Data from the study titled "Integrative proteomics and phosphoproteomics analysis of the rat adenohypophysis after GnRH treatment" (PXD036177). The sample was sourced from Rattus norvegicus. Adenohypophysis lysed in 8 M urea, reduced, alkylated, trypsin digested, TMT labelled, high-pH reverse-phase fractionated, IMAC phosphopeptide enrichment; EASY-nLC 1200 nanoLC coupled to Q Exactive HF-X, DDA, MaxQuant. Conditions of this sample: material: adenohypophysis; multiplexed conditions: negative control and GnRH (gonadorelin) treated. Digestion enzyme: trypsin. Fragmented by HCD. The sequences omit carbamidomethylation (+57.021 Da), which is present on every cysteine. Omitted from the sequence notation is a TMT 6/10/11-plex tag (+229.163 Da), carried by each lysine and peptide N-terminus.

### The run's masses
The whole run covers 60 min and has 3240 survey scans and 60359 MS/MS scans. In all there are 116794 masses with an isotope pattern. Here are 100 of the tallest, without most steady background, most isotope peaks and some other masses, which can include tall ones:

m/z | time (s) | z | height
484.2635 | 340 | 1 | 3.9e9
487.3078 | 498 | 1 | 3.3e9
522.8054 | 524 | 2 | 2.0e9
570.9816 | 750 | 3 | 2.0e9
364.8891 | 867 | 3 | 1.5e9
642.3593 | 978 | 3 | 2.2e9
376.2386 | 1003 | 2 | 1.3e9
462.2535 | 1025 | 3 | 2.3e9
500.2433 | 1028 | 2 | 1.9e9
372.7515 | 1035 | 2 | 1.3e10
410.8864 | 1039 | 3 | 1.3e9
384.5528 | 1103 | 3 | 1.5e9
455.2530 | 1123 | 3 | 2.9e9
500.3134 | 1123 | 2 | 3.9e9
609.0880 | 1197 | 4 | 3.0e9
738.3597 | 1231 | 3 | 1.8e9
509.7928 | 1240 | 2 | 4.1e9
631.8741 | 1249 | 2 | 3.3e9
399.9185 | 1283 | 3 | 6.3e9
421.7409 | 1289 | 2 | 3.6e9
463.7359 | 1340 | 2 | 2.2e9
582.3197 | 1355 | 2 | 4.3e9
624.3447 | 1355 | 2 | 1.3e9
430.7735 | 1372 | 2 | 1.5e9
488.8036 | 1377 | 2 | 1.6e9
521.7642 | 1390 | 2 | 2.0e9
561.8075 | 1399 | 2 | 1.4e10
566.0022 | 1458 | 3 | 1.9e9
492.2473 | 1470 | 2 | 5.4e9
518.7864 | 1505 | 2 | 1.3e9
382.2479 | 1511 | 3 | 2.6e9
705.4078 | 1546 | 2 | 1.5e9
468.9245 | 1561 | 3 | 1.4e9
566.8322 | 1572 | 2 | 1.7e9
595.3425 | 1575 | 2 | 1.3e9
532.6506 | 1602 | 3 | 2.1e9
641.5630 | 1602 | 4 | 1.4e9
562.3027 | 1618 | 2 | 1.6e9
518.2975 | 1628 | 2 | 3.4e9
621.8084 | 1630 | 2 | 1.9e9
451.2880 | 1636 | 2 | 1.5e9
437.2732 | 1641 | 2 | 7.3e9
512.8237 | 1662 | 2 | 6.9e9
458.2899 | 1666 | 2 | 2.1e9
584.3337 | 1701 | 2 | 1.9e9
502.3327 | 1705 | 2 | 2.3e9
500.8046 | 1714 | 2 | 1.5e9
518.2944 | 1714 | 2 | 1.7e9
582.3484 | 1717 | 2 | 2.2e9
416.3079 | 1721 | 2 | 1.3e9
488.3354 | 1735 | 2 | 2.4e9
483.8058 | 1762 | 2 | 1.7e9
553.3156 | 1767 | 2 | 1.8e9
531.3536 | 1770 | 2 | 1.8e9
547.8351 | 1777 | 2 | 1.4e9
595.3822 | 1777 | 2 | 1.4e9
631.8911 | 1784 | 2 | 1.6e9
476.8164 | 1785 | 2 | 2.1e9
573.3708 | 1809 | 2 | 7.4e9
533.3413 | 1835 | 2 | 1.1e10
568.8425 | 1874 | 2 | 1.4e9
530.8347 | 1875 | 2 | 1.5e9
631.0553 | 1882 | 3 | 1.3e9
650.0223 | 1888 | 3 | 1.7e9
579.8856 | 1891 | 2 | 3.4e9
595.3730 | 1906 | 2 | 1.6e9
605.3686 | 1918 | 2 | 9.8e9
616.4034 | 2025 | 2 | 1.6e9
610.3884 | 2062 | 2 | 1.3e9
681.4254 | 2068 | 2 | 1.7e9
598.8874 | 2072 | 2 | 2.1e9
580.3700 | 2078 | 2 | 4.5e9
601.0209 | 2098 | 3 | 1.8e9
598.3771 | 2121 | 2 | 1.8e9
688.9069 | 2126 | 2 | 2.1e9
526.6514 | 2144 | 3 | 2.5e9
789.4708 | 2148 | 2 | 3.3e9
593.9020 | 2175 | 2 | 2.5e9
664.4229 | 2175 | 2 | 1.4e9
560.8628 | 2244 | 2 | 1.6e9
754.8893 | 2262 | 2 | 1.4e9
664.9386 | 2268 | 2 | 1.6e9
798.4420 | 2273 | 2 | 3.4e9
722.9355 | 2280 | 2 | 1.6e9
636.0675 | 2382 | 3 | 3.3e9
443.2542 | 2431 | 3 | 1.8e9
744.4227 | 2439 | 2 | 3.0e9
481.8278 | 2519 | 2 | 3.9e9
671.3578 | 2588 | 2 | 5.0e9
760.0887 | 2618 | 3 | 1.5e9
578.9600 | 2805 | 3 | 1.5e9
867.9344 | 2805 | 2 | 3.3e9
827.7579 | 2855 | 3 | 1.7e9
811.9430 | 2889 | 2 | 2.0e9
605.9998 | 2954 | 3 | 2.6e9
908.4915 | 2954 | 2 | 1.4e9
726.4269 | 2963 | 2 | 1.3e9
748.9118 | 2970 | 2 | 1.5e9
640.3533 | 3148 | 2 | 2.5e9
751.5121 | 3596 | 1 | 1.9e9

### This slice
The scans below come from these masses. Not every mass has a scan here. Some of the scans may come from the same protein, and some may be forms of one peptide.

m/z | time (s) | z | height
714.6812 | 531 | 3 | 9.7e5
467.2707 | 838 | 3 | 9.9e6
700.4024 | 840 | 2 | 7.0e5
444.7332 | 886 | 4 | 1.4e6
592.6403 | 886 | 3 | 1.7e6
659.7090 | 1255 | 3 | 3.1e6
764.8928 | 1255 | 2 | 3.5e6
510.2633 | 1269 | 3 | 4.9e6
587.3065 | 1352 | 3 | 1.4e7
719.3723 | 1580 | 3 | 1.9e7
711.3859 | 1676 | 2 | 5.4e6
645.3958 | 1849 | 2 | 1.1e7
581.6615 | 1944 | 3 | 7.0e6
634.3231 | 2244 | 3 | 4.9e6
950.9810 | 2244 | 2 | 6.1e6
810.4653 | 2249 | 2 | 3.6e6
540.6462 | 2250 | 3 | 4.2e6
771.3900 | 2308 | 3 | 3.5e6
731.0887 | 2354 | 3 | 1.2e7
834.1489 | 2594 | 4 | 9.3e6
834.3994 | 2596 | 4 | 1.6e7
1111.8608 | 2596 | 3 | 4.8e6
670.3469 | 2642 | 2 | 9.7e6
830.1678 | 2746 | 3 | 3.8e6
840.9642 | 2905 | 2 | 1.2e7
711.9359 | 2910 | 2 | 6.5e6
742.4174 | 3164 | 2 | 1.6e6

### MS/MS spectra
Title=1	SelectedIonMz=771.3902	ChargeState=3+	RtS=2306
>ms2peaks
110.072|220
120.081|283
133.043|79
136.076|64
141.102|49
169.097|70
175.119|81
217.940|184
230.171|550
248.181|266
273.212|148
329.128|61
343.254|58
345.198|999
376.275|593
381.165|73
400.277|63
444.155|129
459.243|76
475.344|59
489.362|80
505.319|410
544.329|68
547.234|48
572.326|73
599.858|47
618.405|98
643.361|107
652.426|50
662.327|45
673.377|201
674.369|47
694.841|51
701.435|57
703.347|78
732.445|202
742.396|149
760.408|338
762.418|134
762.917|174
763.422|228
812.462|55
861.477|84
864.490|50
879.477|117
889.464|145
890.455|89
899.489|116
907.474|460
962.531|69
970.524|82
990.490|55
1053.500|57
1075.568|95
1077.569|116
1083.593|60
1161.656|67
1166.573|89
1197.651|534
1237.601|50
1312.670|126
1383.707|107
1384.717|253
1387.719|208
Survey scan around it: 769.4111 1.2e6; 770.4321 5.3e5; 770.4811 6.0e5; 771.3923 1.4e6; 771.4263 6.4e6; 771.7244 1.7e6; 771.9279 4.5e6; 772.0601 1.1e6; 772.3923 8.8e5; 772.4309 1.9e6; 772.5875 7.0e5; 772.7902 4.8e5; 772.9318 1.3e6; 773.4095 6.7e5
Match: AVASDSFPACDTENLEK, firm
Fragment assignments: immonium F at 120.081, immonium C(cam) at 133.043, tag ion at 230.171, a1 at 273.212, internal PAC at 329.128, y1 at 376.275, b2 at 400.277, internal PACD at 444.155, y2 at 505.319, y3 at 618.405, b5 at 673.377, y10-NH3++ at 694.841, y10++ at 703.347, y4 at 732.445, b6-H2O at 742.396, b6 at 760.408, y5 at 861.477, a7 at 879.477, b7-H2O at 889.464, b7 at 907.474, y6 at 962.531, b9 at 1075.568, y7 at 1077.569, y8 at 1237.601

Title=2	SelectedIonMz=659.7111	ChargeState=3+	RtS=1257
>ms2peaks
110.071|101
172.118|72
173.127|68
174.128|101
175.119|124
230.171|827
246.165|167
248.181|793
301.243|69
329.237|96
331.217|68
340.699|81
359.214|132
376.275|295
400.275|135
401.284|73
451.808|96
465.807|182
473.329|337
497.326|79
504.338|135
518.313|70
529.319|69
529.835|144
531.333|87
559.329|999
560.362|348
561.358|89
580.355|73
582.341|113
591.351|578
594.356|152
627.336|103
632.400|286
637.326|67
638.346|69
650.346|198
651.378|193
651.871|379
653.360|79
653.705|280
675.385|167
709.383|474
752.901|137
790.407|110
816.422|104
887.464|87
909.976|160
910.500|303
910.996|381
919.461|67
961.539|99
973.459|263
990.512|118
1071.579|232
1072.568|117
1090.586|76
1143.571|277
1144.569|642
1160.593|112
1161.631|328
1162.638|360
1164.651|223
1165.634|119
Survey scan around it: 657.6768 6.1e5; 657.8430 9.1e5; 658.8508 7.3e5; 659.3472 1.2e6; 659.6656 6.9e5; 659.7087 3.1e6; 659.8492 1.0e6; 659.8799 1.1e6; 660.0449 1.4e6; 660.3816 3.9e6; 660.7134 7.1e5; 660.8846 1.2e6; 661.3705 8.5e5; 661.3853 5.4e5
Match: KITEQEDDSPK, firm
Fragment assignments: tag ion at 230.171, y1 at 376.275, b3++ at 401.284, b4++ at 465.807, y2 at 473.329, b5++ at 529.835, y3 at 560.362, b6++ at 594.356, b7++ at 651.871, precursor-H2O+++ at 653.705, y4 at 675.385, b8++ at 709.383, b9++ at 752.901, y5 at 790.407, y6 at 919.461

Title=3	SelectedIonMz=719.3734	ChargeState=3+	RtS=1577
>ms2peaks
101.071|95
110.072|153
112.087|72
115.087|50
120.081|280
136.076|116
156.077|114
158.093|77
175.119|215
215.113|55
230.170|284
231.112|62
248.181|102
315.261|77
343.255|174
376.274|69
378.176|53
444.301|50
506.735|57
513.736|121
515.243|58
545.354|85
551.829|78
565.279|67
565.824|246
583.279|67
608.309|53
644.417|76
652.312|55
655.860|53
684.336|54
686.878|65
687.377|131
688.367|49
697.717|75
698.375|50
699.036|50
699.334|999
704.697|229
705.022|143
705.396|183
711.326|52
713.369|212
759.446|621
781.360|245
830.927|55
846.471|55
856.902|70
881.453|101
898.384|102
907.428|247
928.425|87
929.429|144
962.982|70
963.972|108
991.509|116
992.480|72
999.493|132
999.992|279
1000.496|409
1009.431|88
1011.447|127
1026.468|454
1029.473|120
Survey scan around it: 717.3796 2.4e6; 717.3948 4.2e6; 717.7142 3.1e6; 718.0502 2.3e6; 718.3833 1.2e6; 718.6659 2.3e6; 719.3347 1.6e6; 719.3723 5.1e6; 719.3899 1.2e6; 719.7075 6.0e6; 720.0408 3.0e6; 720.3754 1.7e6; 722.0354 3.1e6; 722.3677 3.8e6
Match: LTTVDSQRPGGMTSTYGR, firm
Fragment assignments: immonium Q at 101.071, immonium R-NH3 at 112.087, immonium Y at 136.076, y1-NH3 at 158.093, y1 at 175.119, y2-NH3 at 215.113, tag ion at 230.170, a1 at 315.261, b1 at 343.255, y3-NH3 at 378.176, b2 at 444.301, y10++ at 513.736, b3 at 545.354, y5-H2O at 565.279, b8++ at 565.824, y5 at 583.279, b4 at 644.417, y6 at 684.336, y13++ at 699.334, precursor-H2O+++ at 713.369, b5 at 759.446, b14++ at 830.927, b6 at 846.471, y16++ at 856.902, b15++ at 881.453, y17++ at 907.428, y9 at 929.429, b16++ at 962.982, b17++ at 991.509, y10-NH3 at 1009.431, y10 at 1026.468

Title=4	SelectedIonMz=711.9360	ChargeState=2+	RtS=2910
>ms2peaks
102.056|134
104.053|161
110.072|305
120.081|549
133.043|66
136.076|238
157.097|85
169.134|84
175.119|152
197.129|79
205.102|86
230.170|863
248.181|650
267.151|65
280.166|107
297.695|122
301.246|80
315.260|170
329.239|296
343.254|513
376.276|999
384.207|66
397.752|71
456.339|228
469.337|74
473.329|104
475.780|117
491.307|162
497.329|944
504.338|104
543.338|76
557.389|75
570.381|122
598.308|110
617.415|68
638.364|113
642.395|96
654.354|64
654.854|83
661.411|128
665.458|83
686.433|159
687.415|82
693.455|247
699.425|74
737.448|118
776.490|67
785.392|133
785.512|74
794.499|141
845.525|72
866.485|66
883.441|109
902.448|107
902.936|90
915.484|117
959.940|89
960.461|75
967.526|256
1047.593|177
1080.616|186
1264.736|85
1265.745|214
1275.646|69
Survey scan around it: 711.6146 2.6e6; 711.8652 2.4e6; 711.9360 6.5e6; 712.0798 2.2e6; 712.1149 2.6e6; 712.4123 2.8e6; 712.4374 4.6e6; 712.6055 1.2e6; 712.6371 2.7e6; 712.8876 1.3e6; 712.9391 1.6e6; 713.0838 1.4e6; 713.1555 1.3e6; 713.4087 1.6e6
Match: LITEVFDK, firm
Fragment assignments: immonium E at 102.056, immonium F at 120.081, tag ion at 230.170, a1 at 315.260, b1 at 343.254, y1 at 376.276, b2 at 456.339, y2 at 491.307, b3 at 557.389, y3 at 638.364, b4 at 686.433, y4 at 737.448, b5 at 785.512, y5 at 866.485, y6 at 967.526, b7 at 1047.593, y7 at 1080.616

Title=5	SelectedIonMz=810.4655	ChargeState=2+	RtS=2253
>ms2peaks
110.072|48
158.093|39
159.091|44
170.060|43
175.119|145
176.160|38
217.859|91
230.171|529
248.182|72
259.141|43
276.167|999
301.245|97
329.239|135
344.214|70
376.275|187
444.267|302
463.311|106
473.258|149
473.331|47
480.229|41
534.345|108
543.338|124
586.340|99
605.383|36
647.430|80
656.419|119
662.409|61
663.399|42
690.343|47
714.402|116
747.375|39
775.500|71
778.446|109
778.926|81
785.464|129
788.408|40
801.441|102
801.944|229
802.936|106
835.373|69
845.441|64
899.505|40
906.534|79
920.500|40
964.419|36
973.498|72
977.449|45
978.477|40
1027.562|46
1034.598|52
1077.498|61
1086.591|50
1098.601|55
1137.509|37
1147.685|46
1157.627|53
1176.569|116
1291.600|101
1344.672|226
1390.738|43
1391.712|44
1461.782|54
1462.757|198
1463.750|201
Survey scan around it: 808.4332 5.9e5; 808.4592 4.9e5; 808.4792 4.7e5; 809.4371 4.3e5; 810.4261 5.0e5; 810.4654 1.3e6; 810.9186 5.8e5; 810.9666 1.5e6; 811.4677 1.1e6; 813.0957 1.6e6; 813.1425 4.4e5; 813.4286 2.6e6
Match: NELQMQLASK, firm
Fragment assignments: tag ion at 230.171, b1 at 344.214, y1 at 376.275, y2 at 463.311, b2 at 473.258, y3 at 534.345, b3 at 586.340, y4 at 647.430, b4 at 714.402, y5 at 775.500, precursor-NH3++ at 801.944, b5 at 845.441, y6 at 906.534, b6 at 973.498, y7 at 1034.598, b7 at 1086.591, y8 at 1147.685, b8 at 1157.627

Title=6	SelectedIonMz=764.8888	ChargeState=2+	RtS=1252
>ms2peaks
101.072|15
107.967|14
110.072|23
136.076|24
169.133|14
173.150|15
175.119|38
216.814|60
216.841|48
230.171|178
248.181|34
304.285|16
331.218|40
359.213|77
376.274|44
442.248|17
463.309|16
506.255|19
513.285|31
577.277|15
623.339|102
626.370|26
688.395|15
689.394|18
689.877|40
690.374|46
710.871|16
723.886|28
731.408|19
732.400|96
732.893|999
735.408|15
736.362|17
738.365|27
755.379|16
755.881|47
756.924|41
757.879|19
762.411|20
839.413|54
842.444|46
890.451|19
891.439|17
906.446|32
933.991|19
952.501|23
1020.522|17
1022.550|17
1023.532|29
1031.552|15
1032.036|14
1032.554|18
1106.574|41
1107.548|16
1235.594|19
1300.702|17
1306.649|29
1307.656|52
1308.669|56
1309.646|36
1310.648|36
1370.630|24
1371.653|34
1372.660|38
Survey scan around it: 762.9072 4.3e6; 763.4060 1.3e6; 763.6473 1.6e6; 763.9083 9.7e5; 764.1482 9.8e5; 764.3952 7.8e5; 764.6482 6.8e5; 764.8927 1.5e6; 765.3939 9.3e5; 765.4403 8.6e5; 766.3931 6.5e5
Match: EM(ox)AITDCSK, good
Fragment assignments: tag ion at 230.171, a1 at 331.218, b1 at 359.213, y1 at 376.274, b2-CH4SO at 442.248, y2 at 463.309, b2 at 506.255, b3-CH4SO at 513.285, b3 at 577.277, y3 at 623.339, b4-CH4SO at 626.370, b4 at 690.374, precursor-CH4SO++ at 732.893, y4 at 738.365, precursor-H2O++ at 755.881, y5 at 839.413, b6-CH4SO at 842.444, b6 at 906.446, y6 at 952.501, y7 at 1023.532, y8-CH4SO at 1106.574

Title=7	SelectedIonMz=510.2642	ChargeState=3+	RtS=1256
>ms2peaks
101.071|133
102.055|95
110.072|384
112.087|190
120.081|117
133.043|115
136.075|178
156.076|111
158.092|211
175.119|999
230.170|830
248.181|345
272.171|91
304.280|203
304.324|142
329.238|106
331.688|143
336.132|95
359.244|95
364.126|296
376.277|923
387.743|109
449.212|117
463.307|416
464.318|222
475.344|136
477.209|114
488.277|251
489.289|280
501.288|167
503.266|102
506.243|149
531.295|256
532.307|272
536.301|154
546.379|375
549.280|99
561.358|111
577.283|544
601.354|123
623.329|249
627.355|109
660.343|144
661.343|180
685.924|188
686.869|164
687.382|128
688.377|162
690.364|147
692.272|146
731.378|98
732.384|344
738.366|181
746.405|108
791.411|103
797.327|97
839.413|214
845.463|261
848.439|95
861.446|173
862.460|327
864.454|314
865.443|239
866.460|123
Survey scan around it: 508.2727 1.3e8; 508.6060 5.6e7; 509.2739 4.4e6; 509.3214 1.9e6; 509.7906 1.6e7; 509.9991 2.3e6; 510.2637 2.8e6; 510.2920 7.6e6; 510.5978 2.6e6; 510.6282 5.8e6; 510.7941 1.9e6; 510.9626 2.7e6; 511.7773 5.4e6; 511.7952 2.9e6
The same neutral mass as scan 6, at another charge and at about the same time. The peaks in common include that scan's b2, b3, b4, y1, y2, y3, y4 and y5.
Match: EM(ox)AITDCSK, firm
Fragment assignments: immonium E at 102.055, immonium C(cam) at 133.043, tag ion at 230.170, y1-NH3 at 359.244, y1 at 376.277, y2 at 463.307, y7-H2O++ at 503.266, b2 at 506.243, a3 at 549.280, b3 at 577.283, y3 at 623.329, b4 at 690.364, y4 at 738.366, b5 at 791.411, y5 at 839.413

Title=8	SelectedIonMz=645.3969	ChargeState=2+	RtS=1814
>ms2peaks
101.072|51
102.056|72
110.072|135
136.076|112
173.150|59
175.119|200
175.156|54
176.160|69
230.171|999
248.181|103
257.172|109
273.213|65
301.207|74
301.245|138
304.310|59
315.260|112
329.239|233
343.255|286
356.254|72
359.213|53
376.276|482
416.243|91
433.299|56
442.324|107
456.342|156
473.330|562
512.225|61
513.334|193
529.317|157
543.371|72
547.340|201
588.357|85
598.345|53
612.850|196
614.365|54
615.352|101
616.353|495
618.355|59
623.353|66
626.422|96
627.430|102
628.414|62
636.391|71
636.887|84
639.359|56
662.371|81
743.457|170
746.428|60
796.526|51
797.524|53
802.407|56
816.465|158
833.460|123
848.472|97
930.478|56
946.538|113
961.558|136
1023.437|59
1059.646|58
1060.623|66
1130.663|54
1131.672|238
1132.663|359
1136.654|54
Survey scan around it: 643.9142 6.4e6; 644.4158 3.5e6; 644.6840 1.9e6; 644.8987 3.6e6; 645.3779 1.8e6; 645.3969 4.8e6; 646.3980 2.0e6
Match: VLSVDGNK, firm
Fragment assignments: tag ion at 230.171, a1 at 301.245, b1 at 329.239, y1 at 376.276, b2 at 442.324, y3 at 547.340, precursor-H2O++ at 636.391, precursor-NH3++ at 636.887, y4 at 662.371, b5 at 743.457, y6 at 848.472, y7 at 961.558

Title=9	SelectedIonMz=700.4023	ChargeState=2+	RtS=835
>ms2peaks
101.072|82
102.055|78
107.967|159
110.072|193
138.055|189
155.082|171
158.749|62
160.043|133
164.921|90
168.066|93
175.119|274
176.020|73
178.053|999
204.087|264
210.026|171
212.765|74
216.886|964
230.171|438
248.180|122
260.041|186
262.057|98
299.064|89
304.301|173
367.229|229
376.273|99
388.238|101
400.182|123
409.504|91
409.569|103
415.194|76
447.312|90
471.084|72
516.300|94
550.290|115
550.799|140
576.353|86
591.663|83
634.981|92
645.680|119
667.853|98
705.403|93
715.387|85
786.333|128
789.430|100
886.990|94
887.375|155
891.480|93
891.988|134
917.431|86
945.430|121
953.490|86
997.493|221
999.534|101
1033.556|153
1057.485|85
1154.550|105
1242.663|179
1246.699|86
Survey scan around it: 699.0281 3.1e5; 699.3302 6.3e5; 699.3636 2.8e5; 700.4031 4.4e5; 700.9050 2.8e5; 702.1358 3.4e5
Match: HQSIEEAK, good
Fragment assignments: immonium Q at 101.072, immonium E at 102.055, immonium H at 110.072, tag ion at 230.171, b1 at 367.229, y1 at 376.273, y2 at 447.312, y3 at 576.353, y4 at 705.403, b6 at 953.490, y7 at 1033.556

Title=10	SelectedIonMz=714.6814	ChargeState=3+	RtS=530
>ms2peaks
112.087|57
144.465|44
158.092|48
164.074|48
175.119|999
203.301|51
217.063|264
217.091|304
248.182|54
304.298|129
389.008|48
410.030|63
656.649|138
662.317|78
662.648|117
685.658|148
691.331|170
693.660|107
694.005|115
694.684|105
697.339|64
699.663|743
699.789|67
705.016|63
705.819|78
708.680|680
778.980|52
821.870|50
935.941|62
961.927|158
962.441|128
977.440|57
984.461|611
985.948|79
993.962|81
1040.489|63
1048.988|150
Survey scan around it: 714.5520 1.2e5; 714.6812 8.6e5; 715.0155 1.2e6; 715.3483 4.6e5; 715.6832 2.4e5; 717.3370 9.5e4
Match: unassigned

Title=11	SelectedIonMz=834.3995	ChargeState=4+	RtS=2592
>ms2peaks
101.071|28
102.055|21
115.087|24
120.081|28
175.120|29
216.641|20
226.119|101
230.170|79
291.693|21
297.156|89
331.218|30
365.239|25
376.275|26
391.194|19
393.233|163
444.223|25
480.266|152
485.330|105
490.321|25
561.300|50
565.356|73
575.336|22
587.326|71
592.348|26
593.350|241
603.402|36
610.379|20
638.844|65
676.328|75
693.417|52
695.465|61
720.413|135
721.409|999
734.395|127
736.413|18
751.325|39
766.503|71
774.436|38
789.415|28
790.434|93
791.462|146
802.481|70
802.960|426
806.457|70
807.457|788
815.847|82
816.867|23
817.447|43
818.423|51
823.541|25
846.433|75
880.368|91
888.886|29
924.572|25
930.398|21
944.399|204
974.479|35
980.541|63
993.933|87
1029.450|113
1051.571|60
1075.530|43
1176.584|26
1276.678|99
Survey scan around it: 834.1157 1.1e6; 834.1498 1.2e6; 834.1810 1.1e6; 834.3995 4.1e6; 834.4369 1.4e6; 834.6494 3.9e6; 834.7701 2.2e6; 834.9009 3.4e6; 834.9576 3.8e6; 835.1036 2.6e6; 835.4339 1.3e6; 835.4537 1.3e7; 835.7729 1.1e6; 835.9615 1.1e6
Match: TPSGGSEETHCEEEQVAPQAFVFGQNLR at M+1, firm
Fragment assignments: immonium Q at 101.071, immonium E at 102.055, immonium F at 120.081, y1 at 175.120, tag ion at 230.170, internal APQ at 297.156, b1 at 331.218, internal PQAF at 444.223, y5 at 587.326, y11++ at 638.844, y6 at 734.395, b12++ at 751.325, b13++ at 815.847, b14++ at 880.368, b15++ at 944.399, y8 at 980.541, b16++ at 993.933, b17++ at 1029.450, y9 at 1051.571, y11 at 1276.678

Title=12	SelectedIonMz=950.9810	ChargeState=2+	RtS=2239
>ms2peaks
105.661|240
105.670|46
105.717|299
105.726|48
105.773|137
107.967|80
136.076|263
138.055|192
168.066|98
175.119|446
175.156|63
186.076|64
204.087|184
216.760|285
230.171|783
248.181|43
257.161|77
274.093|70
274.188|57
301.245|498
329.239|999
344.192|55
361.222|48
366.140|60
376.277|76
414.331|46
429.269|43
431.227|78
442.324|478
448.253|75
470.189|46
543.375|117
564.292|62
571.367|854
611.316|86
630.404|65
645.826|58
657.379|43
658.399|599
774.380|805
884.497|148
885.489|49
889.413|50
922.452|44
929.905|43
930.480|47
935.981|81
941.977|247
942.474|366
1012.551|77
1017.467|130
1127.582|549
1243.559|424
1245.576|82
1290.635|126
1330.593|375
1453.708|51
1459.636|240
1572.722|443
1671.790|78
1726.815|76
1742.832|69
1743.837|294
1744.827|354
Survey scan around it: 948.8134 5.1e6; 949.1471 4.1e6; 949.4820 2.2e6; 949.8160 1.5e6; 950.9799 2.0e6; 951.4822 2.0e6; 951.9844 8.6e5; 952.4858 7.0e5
Match: VLESPEQDYYSSVR, firm
Fragment assignments: immonium Y at 136.076, y1 at 175.119, tag ion at 230.171, y2-NH3 at 257.161, y2 at 274.188, a1 at 301.245, b1 at 329.239, y3-NH3 at 344.192, y3 at 361.222, a2 at 414.331, y4-NH3 at 431.227, b2 at 442.324, y4 at 448.253, internal PEQD at 470.189, a3 at 543.375, b3 at 571.367, y5 at 611.316, a4 at 630.404, b4 at 658.399, y6 at 774.380, b6 at 884.497, y7 at 889.413, precursor-H2O++ at 941.977, precursor-NH3++ at 942.474, b7 at 1012.551, y8 at 1017.467, b8 at 1127.582, y10 at 1243.559, b9 at 1290.635, y11 at 1330.593, b10 at 1453.708, y12 at 1459.636, y13 at 1572.722

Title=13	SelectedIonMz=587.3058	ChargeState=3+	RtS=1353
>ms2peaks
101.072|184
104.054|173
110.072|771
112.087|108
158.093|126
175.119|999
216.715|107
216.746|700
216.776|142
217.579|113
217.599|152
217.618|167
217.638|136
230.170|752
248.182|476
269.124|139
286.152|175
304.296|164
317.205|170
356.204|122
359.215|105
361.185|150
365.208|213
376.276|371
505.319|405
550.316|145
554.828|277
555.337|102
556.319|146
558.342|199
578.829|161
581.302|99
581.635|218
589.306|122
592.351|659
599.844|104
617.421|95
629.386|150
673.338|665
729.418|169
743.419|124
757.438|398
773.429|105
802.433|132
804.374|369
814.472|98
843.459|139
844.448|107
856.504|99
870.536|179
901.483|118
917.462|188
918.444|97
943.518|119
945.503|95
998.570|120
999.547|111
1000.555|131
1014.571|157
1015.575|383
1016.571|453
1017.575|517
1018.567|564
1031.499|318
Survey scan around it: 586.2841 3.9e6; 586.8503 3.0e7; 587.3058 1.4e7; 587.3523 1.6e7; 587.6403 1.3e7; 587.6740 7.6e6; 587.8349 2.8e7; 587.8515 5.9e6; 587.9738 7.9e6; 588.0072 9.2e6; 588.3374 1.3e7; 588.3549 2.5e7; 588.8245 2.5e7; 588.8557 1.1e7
Match: EAQDMLNHSEK, firm
Fragment assignments: immonium Q at 101.072, immonium M at 104.054, immonium H at 110.072, tag ion at 230.170, y4-H2O++ at 356.204, b1 at 359.215, y4++ at 365.208, y1 at 376.276, y2 at 505.319, precursor-H2O+++ at 581.302, precursor-NH3+++ at 581.635, y3 at 592.351, b4 at 673.338, y4 at 729.418, b5 at 804.374, y5 at 843.459, b6 at 917.462, b7 at 1031.499
Likely interfering peptide: SLQAQLQR/2 at m/z 586.85, with y1 at 175.119, b3 at 558.342, b4 at 629.386, y6 at 743.419, b5 at 757.438, y7 at 856.504

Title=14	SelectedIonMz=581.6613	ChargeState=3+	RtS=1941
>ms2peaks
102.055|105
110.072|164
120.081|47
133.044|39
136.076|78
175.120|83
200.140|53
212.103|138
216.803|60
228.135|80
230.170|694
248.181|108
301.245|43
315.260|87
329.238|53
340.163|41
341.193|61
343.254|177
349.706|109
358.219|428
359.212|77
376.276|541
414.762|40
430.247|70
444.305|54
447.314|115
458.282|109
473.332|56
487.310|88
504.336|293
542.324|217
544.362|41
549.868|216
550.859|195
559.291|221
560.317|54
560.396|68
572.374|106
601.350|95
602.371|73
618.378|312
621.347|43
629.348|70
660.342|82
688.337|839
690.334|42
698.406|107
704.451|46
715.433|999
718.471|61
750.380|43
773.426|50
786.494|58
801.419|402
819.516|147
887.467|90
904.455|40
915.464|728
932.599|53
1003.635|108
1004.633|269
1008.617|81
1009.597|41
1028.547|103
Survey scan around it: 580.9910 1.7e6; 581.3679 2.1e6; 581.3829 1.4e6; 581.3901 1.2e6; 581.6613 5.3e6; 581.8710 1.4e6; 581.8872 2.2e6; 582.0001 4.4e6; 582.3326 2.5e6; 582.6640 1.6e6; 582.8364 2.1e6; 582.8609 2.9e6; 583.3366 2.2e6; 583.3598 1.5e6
Match: EAEEINLPNQK, firm
Fragment assignments: immonium E at 102.055, internal IN-CO at 200.140, internal PN at 212.103, internal IN at 228.135, tag ion at 230.170, internal PNQ at 340.163, y4-NH3++ at 349.706, y4++ at 358.219, b1 at 359.212, y1 at 376.276, y5++ at 414.762, b2 at 430.247, y2-NH3 at 487.310, y2 at 504.336, b3 at 559.291, y3-NH3 at 601.350, y3 at 618.378, a4 at 660.342, b4 at 688.337, y4-NH3 at 698.406, y4 at 715.433, a5 at 773.426, b5 at 801.419, a6 at 887.467, b6 at 915.464, b7 at 1028.547
Likely interfering peptide: LTSAIAK/2 at m/z 581.39, with b2 at 444.305, y2 at 447.314, y3 at 560.396, b4 at 602.371, y5 at 718.471, b6 at 786.494, y6 at 819.516

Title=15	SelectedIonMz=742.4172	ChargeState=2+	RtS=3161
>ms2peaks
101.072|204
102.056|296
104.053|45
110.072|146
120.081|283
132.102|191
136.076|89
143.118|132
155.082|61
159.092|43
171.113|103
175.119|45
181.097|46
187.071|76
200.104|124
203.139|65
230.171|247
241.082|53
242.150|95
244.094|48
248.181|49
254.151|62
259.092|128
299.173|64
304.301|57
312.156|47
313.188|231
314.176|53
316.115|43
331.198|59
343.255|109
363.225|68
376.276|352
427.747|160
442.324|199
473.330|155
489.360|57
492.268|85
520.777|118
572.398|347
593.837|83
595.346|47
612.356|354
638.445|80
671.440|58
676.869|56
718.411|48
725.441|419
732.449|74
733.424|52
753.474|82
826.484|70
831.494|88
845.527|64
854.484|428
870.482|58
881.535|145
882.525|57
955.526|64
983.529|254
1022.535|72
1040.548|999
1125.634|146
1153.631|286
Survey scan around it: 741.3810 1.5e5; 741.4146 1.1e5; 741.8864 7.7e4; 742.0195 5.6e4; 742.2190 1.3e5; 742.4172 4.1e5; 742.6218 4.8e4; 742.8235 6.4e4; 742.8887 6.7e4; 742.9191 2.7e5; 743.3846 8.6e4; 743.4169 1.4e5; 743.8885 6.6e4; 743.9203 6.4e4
Match: no confident match

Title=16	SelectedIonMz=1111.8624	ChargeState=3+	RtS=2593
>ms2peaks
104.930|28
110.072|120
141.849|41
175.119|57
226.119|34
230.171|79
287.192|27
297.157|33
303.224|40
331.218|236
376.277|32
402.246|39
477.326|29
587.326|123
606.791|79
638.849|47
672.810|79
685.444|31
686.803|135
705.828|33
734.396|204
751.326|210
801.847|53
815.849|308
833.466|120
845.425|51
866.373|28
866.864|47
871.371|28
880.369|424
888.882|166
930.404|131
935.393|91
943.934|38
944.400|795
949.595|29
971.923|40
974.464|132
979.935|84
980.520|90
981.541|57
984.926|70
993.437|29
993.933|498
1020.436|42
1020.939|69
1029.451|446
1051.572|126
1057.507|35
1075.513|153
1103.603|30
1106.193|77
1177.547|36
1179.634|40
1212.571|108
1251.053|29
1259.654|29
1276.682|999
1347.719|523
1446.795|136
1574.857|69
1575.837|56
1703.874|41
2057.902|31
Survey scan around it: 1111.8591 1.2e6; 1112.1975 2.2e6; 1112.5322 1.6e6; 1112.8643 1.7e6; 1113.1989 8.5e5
Match: TPSGGSEETHCEEEQVAPQAFVFGQNLR, firm
Fragment assignments: immonium H at 110.072, y1 at 175.119, internal PQ at 226.119, tag ion at 230.171, internal APQ at 297.157, a1 at 303.224, b1 at 331.218, y3 at 402.246, y5 at 587.326, b10++ at 606.791, y11++ at 638.849, b11++ at 686.803, y6 at 734.396, b12++ at 751.326, b13++ at 815.849, y7 at 833.466, b7 at 845.425, b14-H2O++ at 871.371, b14++ at 880.369, b15-H2O++ at 935.393, b15++ at 944.400, b8 at 974.464, b16-H2O++ at 984.926, b16++ at 993.933, b17-H2O++ at 1020.436, b17-NH3++ at 1020.939, b17++ at 1029.451, y9 at 1051.572, b9-H2O at 1057.507, b9 at 1075.513, precursor-NH3+++ at 1106.193, y10 at 1179.634, b10 at 1212.571, b21++ at 1251.053, y11-NH3 at 1259.654, y11 at 1276.682, y12 at 1347.719, y13 at 1446.795, y14 at 1574.857, y15 at 1703.874, b17 at 2057.902

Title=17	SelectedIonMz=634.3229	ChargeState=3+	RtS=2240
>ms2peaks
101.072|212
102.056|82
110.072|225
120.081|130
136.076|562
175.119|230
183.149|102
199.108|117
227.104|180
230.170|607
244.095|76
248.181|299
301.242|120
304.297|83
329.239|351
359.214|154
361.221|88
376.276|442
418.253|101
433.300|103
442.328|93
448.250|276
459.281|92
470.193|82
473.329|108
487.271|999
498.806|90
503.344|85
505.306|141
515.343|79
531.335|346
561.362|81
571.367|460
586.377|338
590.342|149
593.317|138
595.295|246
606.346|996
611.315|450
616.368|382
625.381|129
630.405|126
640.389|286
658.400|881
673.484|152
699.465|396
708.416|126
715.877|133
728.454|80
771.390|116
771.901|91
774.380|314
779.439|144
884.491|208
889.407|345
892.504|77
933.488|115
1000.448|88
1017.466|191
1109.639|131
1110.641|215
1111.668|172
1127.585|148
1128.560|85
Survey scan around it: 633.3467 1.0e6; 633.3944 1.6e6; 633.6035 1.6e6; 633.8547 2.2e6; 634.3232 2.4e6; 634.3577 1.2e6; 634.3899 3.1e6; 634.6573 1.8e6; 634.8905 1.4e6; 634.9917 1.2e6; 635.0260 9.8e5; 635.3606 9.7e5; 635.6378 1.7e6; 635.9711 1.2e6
The same neutral mass as scan 12, at another charge and at about the same time. The peaks in common include that scan's b8, y1, y3, y4, y5, y6, y7 and y8.
Match: VLESPEQDYYSSVR, firm
Fragment assignments: immonium Q at 101.072, immonium E at 102.056, immonium Y at 136.076, y1 at 175.119, tag ion at 230.170, a1 at 301.242, b1 at 329.239, y3 at 361.221, b2 at 442.328, y4 at 448.250, b3 at 571.367, y5 at 611.315, a4 at 630.405, b4-H2O at 640.389, b4 at 658.400, y6 at 774.380, b6 at 884.491, y7 at 889.407, y8-NH3 at 1000.448, y8 at 1017.466, b8 at 1127.585

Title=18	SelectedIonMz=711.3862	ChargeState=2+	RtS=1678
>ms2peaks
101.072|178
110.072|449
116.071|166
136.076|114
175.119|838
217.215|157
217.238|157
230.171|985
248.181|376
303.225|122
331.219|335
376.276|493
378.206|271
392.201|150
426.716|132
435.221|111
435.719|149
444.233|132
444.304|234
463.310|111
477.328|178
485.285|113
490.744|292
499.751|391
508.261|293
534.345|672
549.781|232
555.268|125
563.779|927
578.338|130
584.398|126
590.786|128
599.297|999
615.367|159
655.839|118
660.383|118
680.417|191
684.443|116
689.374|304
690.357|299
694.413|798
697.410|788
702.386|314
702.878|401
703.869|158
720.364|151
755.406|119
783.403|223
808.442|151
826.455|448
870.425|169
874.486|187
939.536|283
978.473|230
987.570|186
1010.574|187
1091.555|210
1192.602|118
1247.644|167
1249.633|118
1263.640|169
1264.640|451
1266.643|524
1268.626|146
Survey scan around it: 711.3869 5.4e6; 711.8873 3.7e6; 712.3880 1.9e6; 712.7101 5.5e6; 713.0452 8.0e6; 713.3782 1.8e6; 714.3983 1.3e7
Match: TITNNTLMER, firm
Fragment assignments: y1 at 175.119, tag ion at 230.171, a1 at 303.225, b1 at 331.219, b2 at 444.304, precursor-H2O++ at 702.386, precursor-NH3++ at 702.878, b6 at 874.486, y8 at 978.473, b7 at 987.570, y9 at 1091.555, b9 at 1247.644

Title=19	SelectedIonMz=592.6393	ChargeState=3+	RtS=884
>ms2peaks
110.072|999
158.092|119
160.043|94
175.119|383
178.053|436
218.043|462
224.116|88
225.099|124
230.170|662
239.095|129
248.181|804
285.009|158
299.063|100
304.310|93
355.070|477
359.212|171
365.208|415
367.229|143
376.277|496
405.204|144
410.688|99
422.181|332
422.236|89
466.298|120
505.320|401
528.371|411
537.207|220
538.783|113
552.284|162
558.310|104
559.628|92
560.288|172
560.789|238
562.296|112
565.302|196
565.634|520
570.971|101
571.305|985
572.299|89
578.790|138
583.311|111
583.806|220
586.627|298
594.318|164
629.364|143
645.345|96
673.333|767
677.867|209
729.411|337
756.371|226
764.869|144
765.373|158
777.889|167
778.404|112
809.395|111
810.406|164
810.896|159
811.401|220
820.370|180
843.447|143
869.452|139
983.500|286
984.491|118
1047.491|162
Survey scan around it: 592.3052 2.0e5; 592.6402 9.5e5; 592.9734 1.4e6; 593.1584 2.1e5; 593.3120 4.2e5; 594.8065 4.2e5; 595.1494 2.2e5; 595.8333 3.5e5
Compared with scan 13, the neutral mass is about 16.00 Da heavier. Shared peaks include scan 13's b1, b4, y1, y2, y4, y4++ and y5. Moved by the same mass: scan 13's b5 to 820.370, b7 to 1047.491.
Match: EAQDM(ox)LNHSEK, firm
Fragment assignments: immonium H at 110.072, tag ion at 230.170, b1 at 359.212, y4++ at 365.208, y1 at 376.277, y5++ at 422.236, y2 at 505.320, y7++ at 552.284, b3 at 558.310, precursor-CH4SO+++ at 571.305, precursor-H2O+++ at 586.627, b4 at 673.333, y4 at 729.411, b5-CH4SO at 756.371, b5 at 820.370, y5 at 843.447, b6-CH4SO at 869.452, b7-CH4SO at 983.500, b7 at 1047.491

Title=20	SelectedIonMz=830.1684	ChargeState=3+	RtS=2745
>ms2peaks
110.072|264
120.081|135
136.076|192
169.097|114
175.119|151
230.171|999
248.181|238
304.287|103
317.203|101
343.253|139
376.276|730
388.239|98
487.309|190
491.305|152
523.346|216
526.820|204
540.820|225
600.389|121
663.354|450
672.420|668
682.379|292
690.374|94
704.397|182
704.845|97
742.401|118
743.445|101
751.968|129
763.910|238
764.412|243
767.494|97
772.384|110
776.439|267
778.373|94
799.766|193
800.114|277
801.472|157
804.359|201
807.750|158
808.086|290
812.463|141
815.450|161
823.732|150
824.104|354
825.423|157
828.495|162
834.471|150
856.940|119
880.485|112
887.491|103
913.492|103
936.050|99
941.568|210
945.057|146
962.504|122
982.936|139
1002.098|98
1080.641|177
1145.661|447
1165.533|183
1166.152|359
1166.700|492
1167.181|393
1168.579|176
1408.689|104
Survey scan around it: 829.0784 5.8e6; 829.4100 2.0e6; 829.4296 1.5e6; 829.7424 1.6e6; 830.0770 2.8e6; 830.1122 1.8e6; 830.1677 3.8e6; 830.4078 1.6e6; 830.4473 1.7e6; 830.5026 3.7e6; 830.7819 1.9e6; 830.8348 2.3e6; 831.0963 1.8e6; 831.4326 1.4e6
Match: SAVITEGVKPTLSELEK, firm
Fragment assignments: tag ion at 230.171, b1 at 317.203, y1 at 376.276, b2 at 388.239, b3 at 487.309, b4 at 600.389, b9++ at 672.420, y9-NH3++ at 743.445, y9++ at 751.968, y5 at 834.471, b14++ at 936.050, y13++ at 945.057, y8 at 1145.661

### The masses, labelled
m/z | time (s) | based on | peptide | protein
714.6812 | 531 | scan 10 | unknown | -
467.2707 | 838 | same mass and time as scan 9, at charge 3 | HQSIEEAK | Rock1
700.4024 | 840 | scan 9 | HQSIEEAK | Rock1
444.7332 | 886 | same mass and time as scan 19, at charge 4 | EAQDM(ox)LNHSEK | Rock1
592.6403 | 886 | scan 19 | EAQDM(ox)LNHSEK | Rock1
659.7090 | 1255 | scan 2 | KITEQEDDSPK | Zdbf2
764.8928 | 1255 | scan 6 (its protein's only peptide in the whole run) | EM(ox)AITDCSK | Ttc1 (rests on one peptide)
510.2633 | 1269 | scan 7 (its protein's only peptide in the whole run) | EM(ox)AITDCSK | Ttc1 (rests on one peptide)
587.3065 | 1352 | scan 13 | EAQDMLNHSEK | Rock1
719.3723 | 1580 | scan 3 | LTTVDSQRPGGMTSTYGR | Supt5h
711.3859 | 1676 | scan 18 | TITNNTLMER | Zdbf2
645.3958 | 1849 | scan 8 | VLSVDGNK | Supt5h
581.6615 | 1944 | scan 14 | EAEEINLPNQK | Zdbf2
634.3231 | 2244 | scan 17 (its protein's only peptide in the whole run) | VLESPEQDYYSSVR | Rbm45 (rests on one peptide)
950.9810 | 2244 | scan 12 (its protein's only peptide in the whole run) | VLESPEQDYYSSVR | Rbm45 (rests on one peptide)
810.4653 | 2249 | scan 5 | NELQMQLASK | Rock1
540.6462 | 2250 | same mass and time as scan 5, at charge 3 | NELQMQLASK | Rock1
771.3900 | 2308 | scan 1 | AVASDSFPACDTENLEK | Zdbf2
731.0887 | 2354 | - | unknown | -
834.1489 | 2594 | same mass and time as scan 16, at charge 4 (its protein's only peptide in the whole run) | TPSGGSEETHCEEEQVAPQAFVFGQNLR | Ran-binding protein 3 (A6KQV6) (rests on one peptide)
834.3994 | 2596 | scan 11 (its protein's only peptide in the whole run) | TPSGGSEETHCEEEQVAPQAFVFGQNLR at M+1 | Ran-binding protein 3 (A6KQV6) (rests on one peptide)
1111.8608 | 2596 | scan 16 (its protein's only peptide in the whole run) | TPSGGSEETHCEEEQVAPQAFVFGQNLR | Ran-binding protein 3 (A6KQV6) (rests on one peptide)
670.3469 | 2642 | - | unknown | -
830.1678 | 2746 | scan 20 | SAVITEGVKPTLSELEK | Supt5h
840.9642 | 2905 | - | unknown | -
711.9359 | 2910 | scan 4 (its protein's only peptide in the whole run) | LITEVFDK | Dennd3 (rests on one peptide)
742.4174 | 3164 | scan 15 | unknown | -

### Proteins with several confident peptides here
- Scans 1, 2, 14 and 18: 4 peptides of Zinc finger, DBF-type containing 2 (Zdbf2, D4A582). These scans cover residues 38-47, 214-230, 642-652 and 1966-1976 of its 2376 residues.
- Scans 3, 8 and 20: 3 peptides of Transcription elongation factor SPT5 (Supt5h, A0A8I5ZR84). These scans cover residues 378-394, 439-446 and 825-842 of its 1163 residues.
- Scans 5, 9, 13 and 19: 3 peptides of Rho-associated protein kinase 1 (Rock1, Q63644). These scans cover residues 654-664, 702-709 and 1074-1083 of its 1369 residues.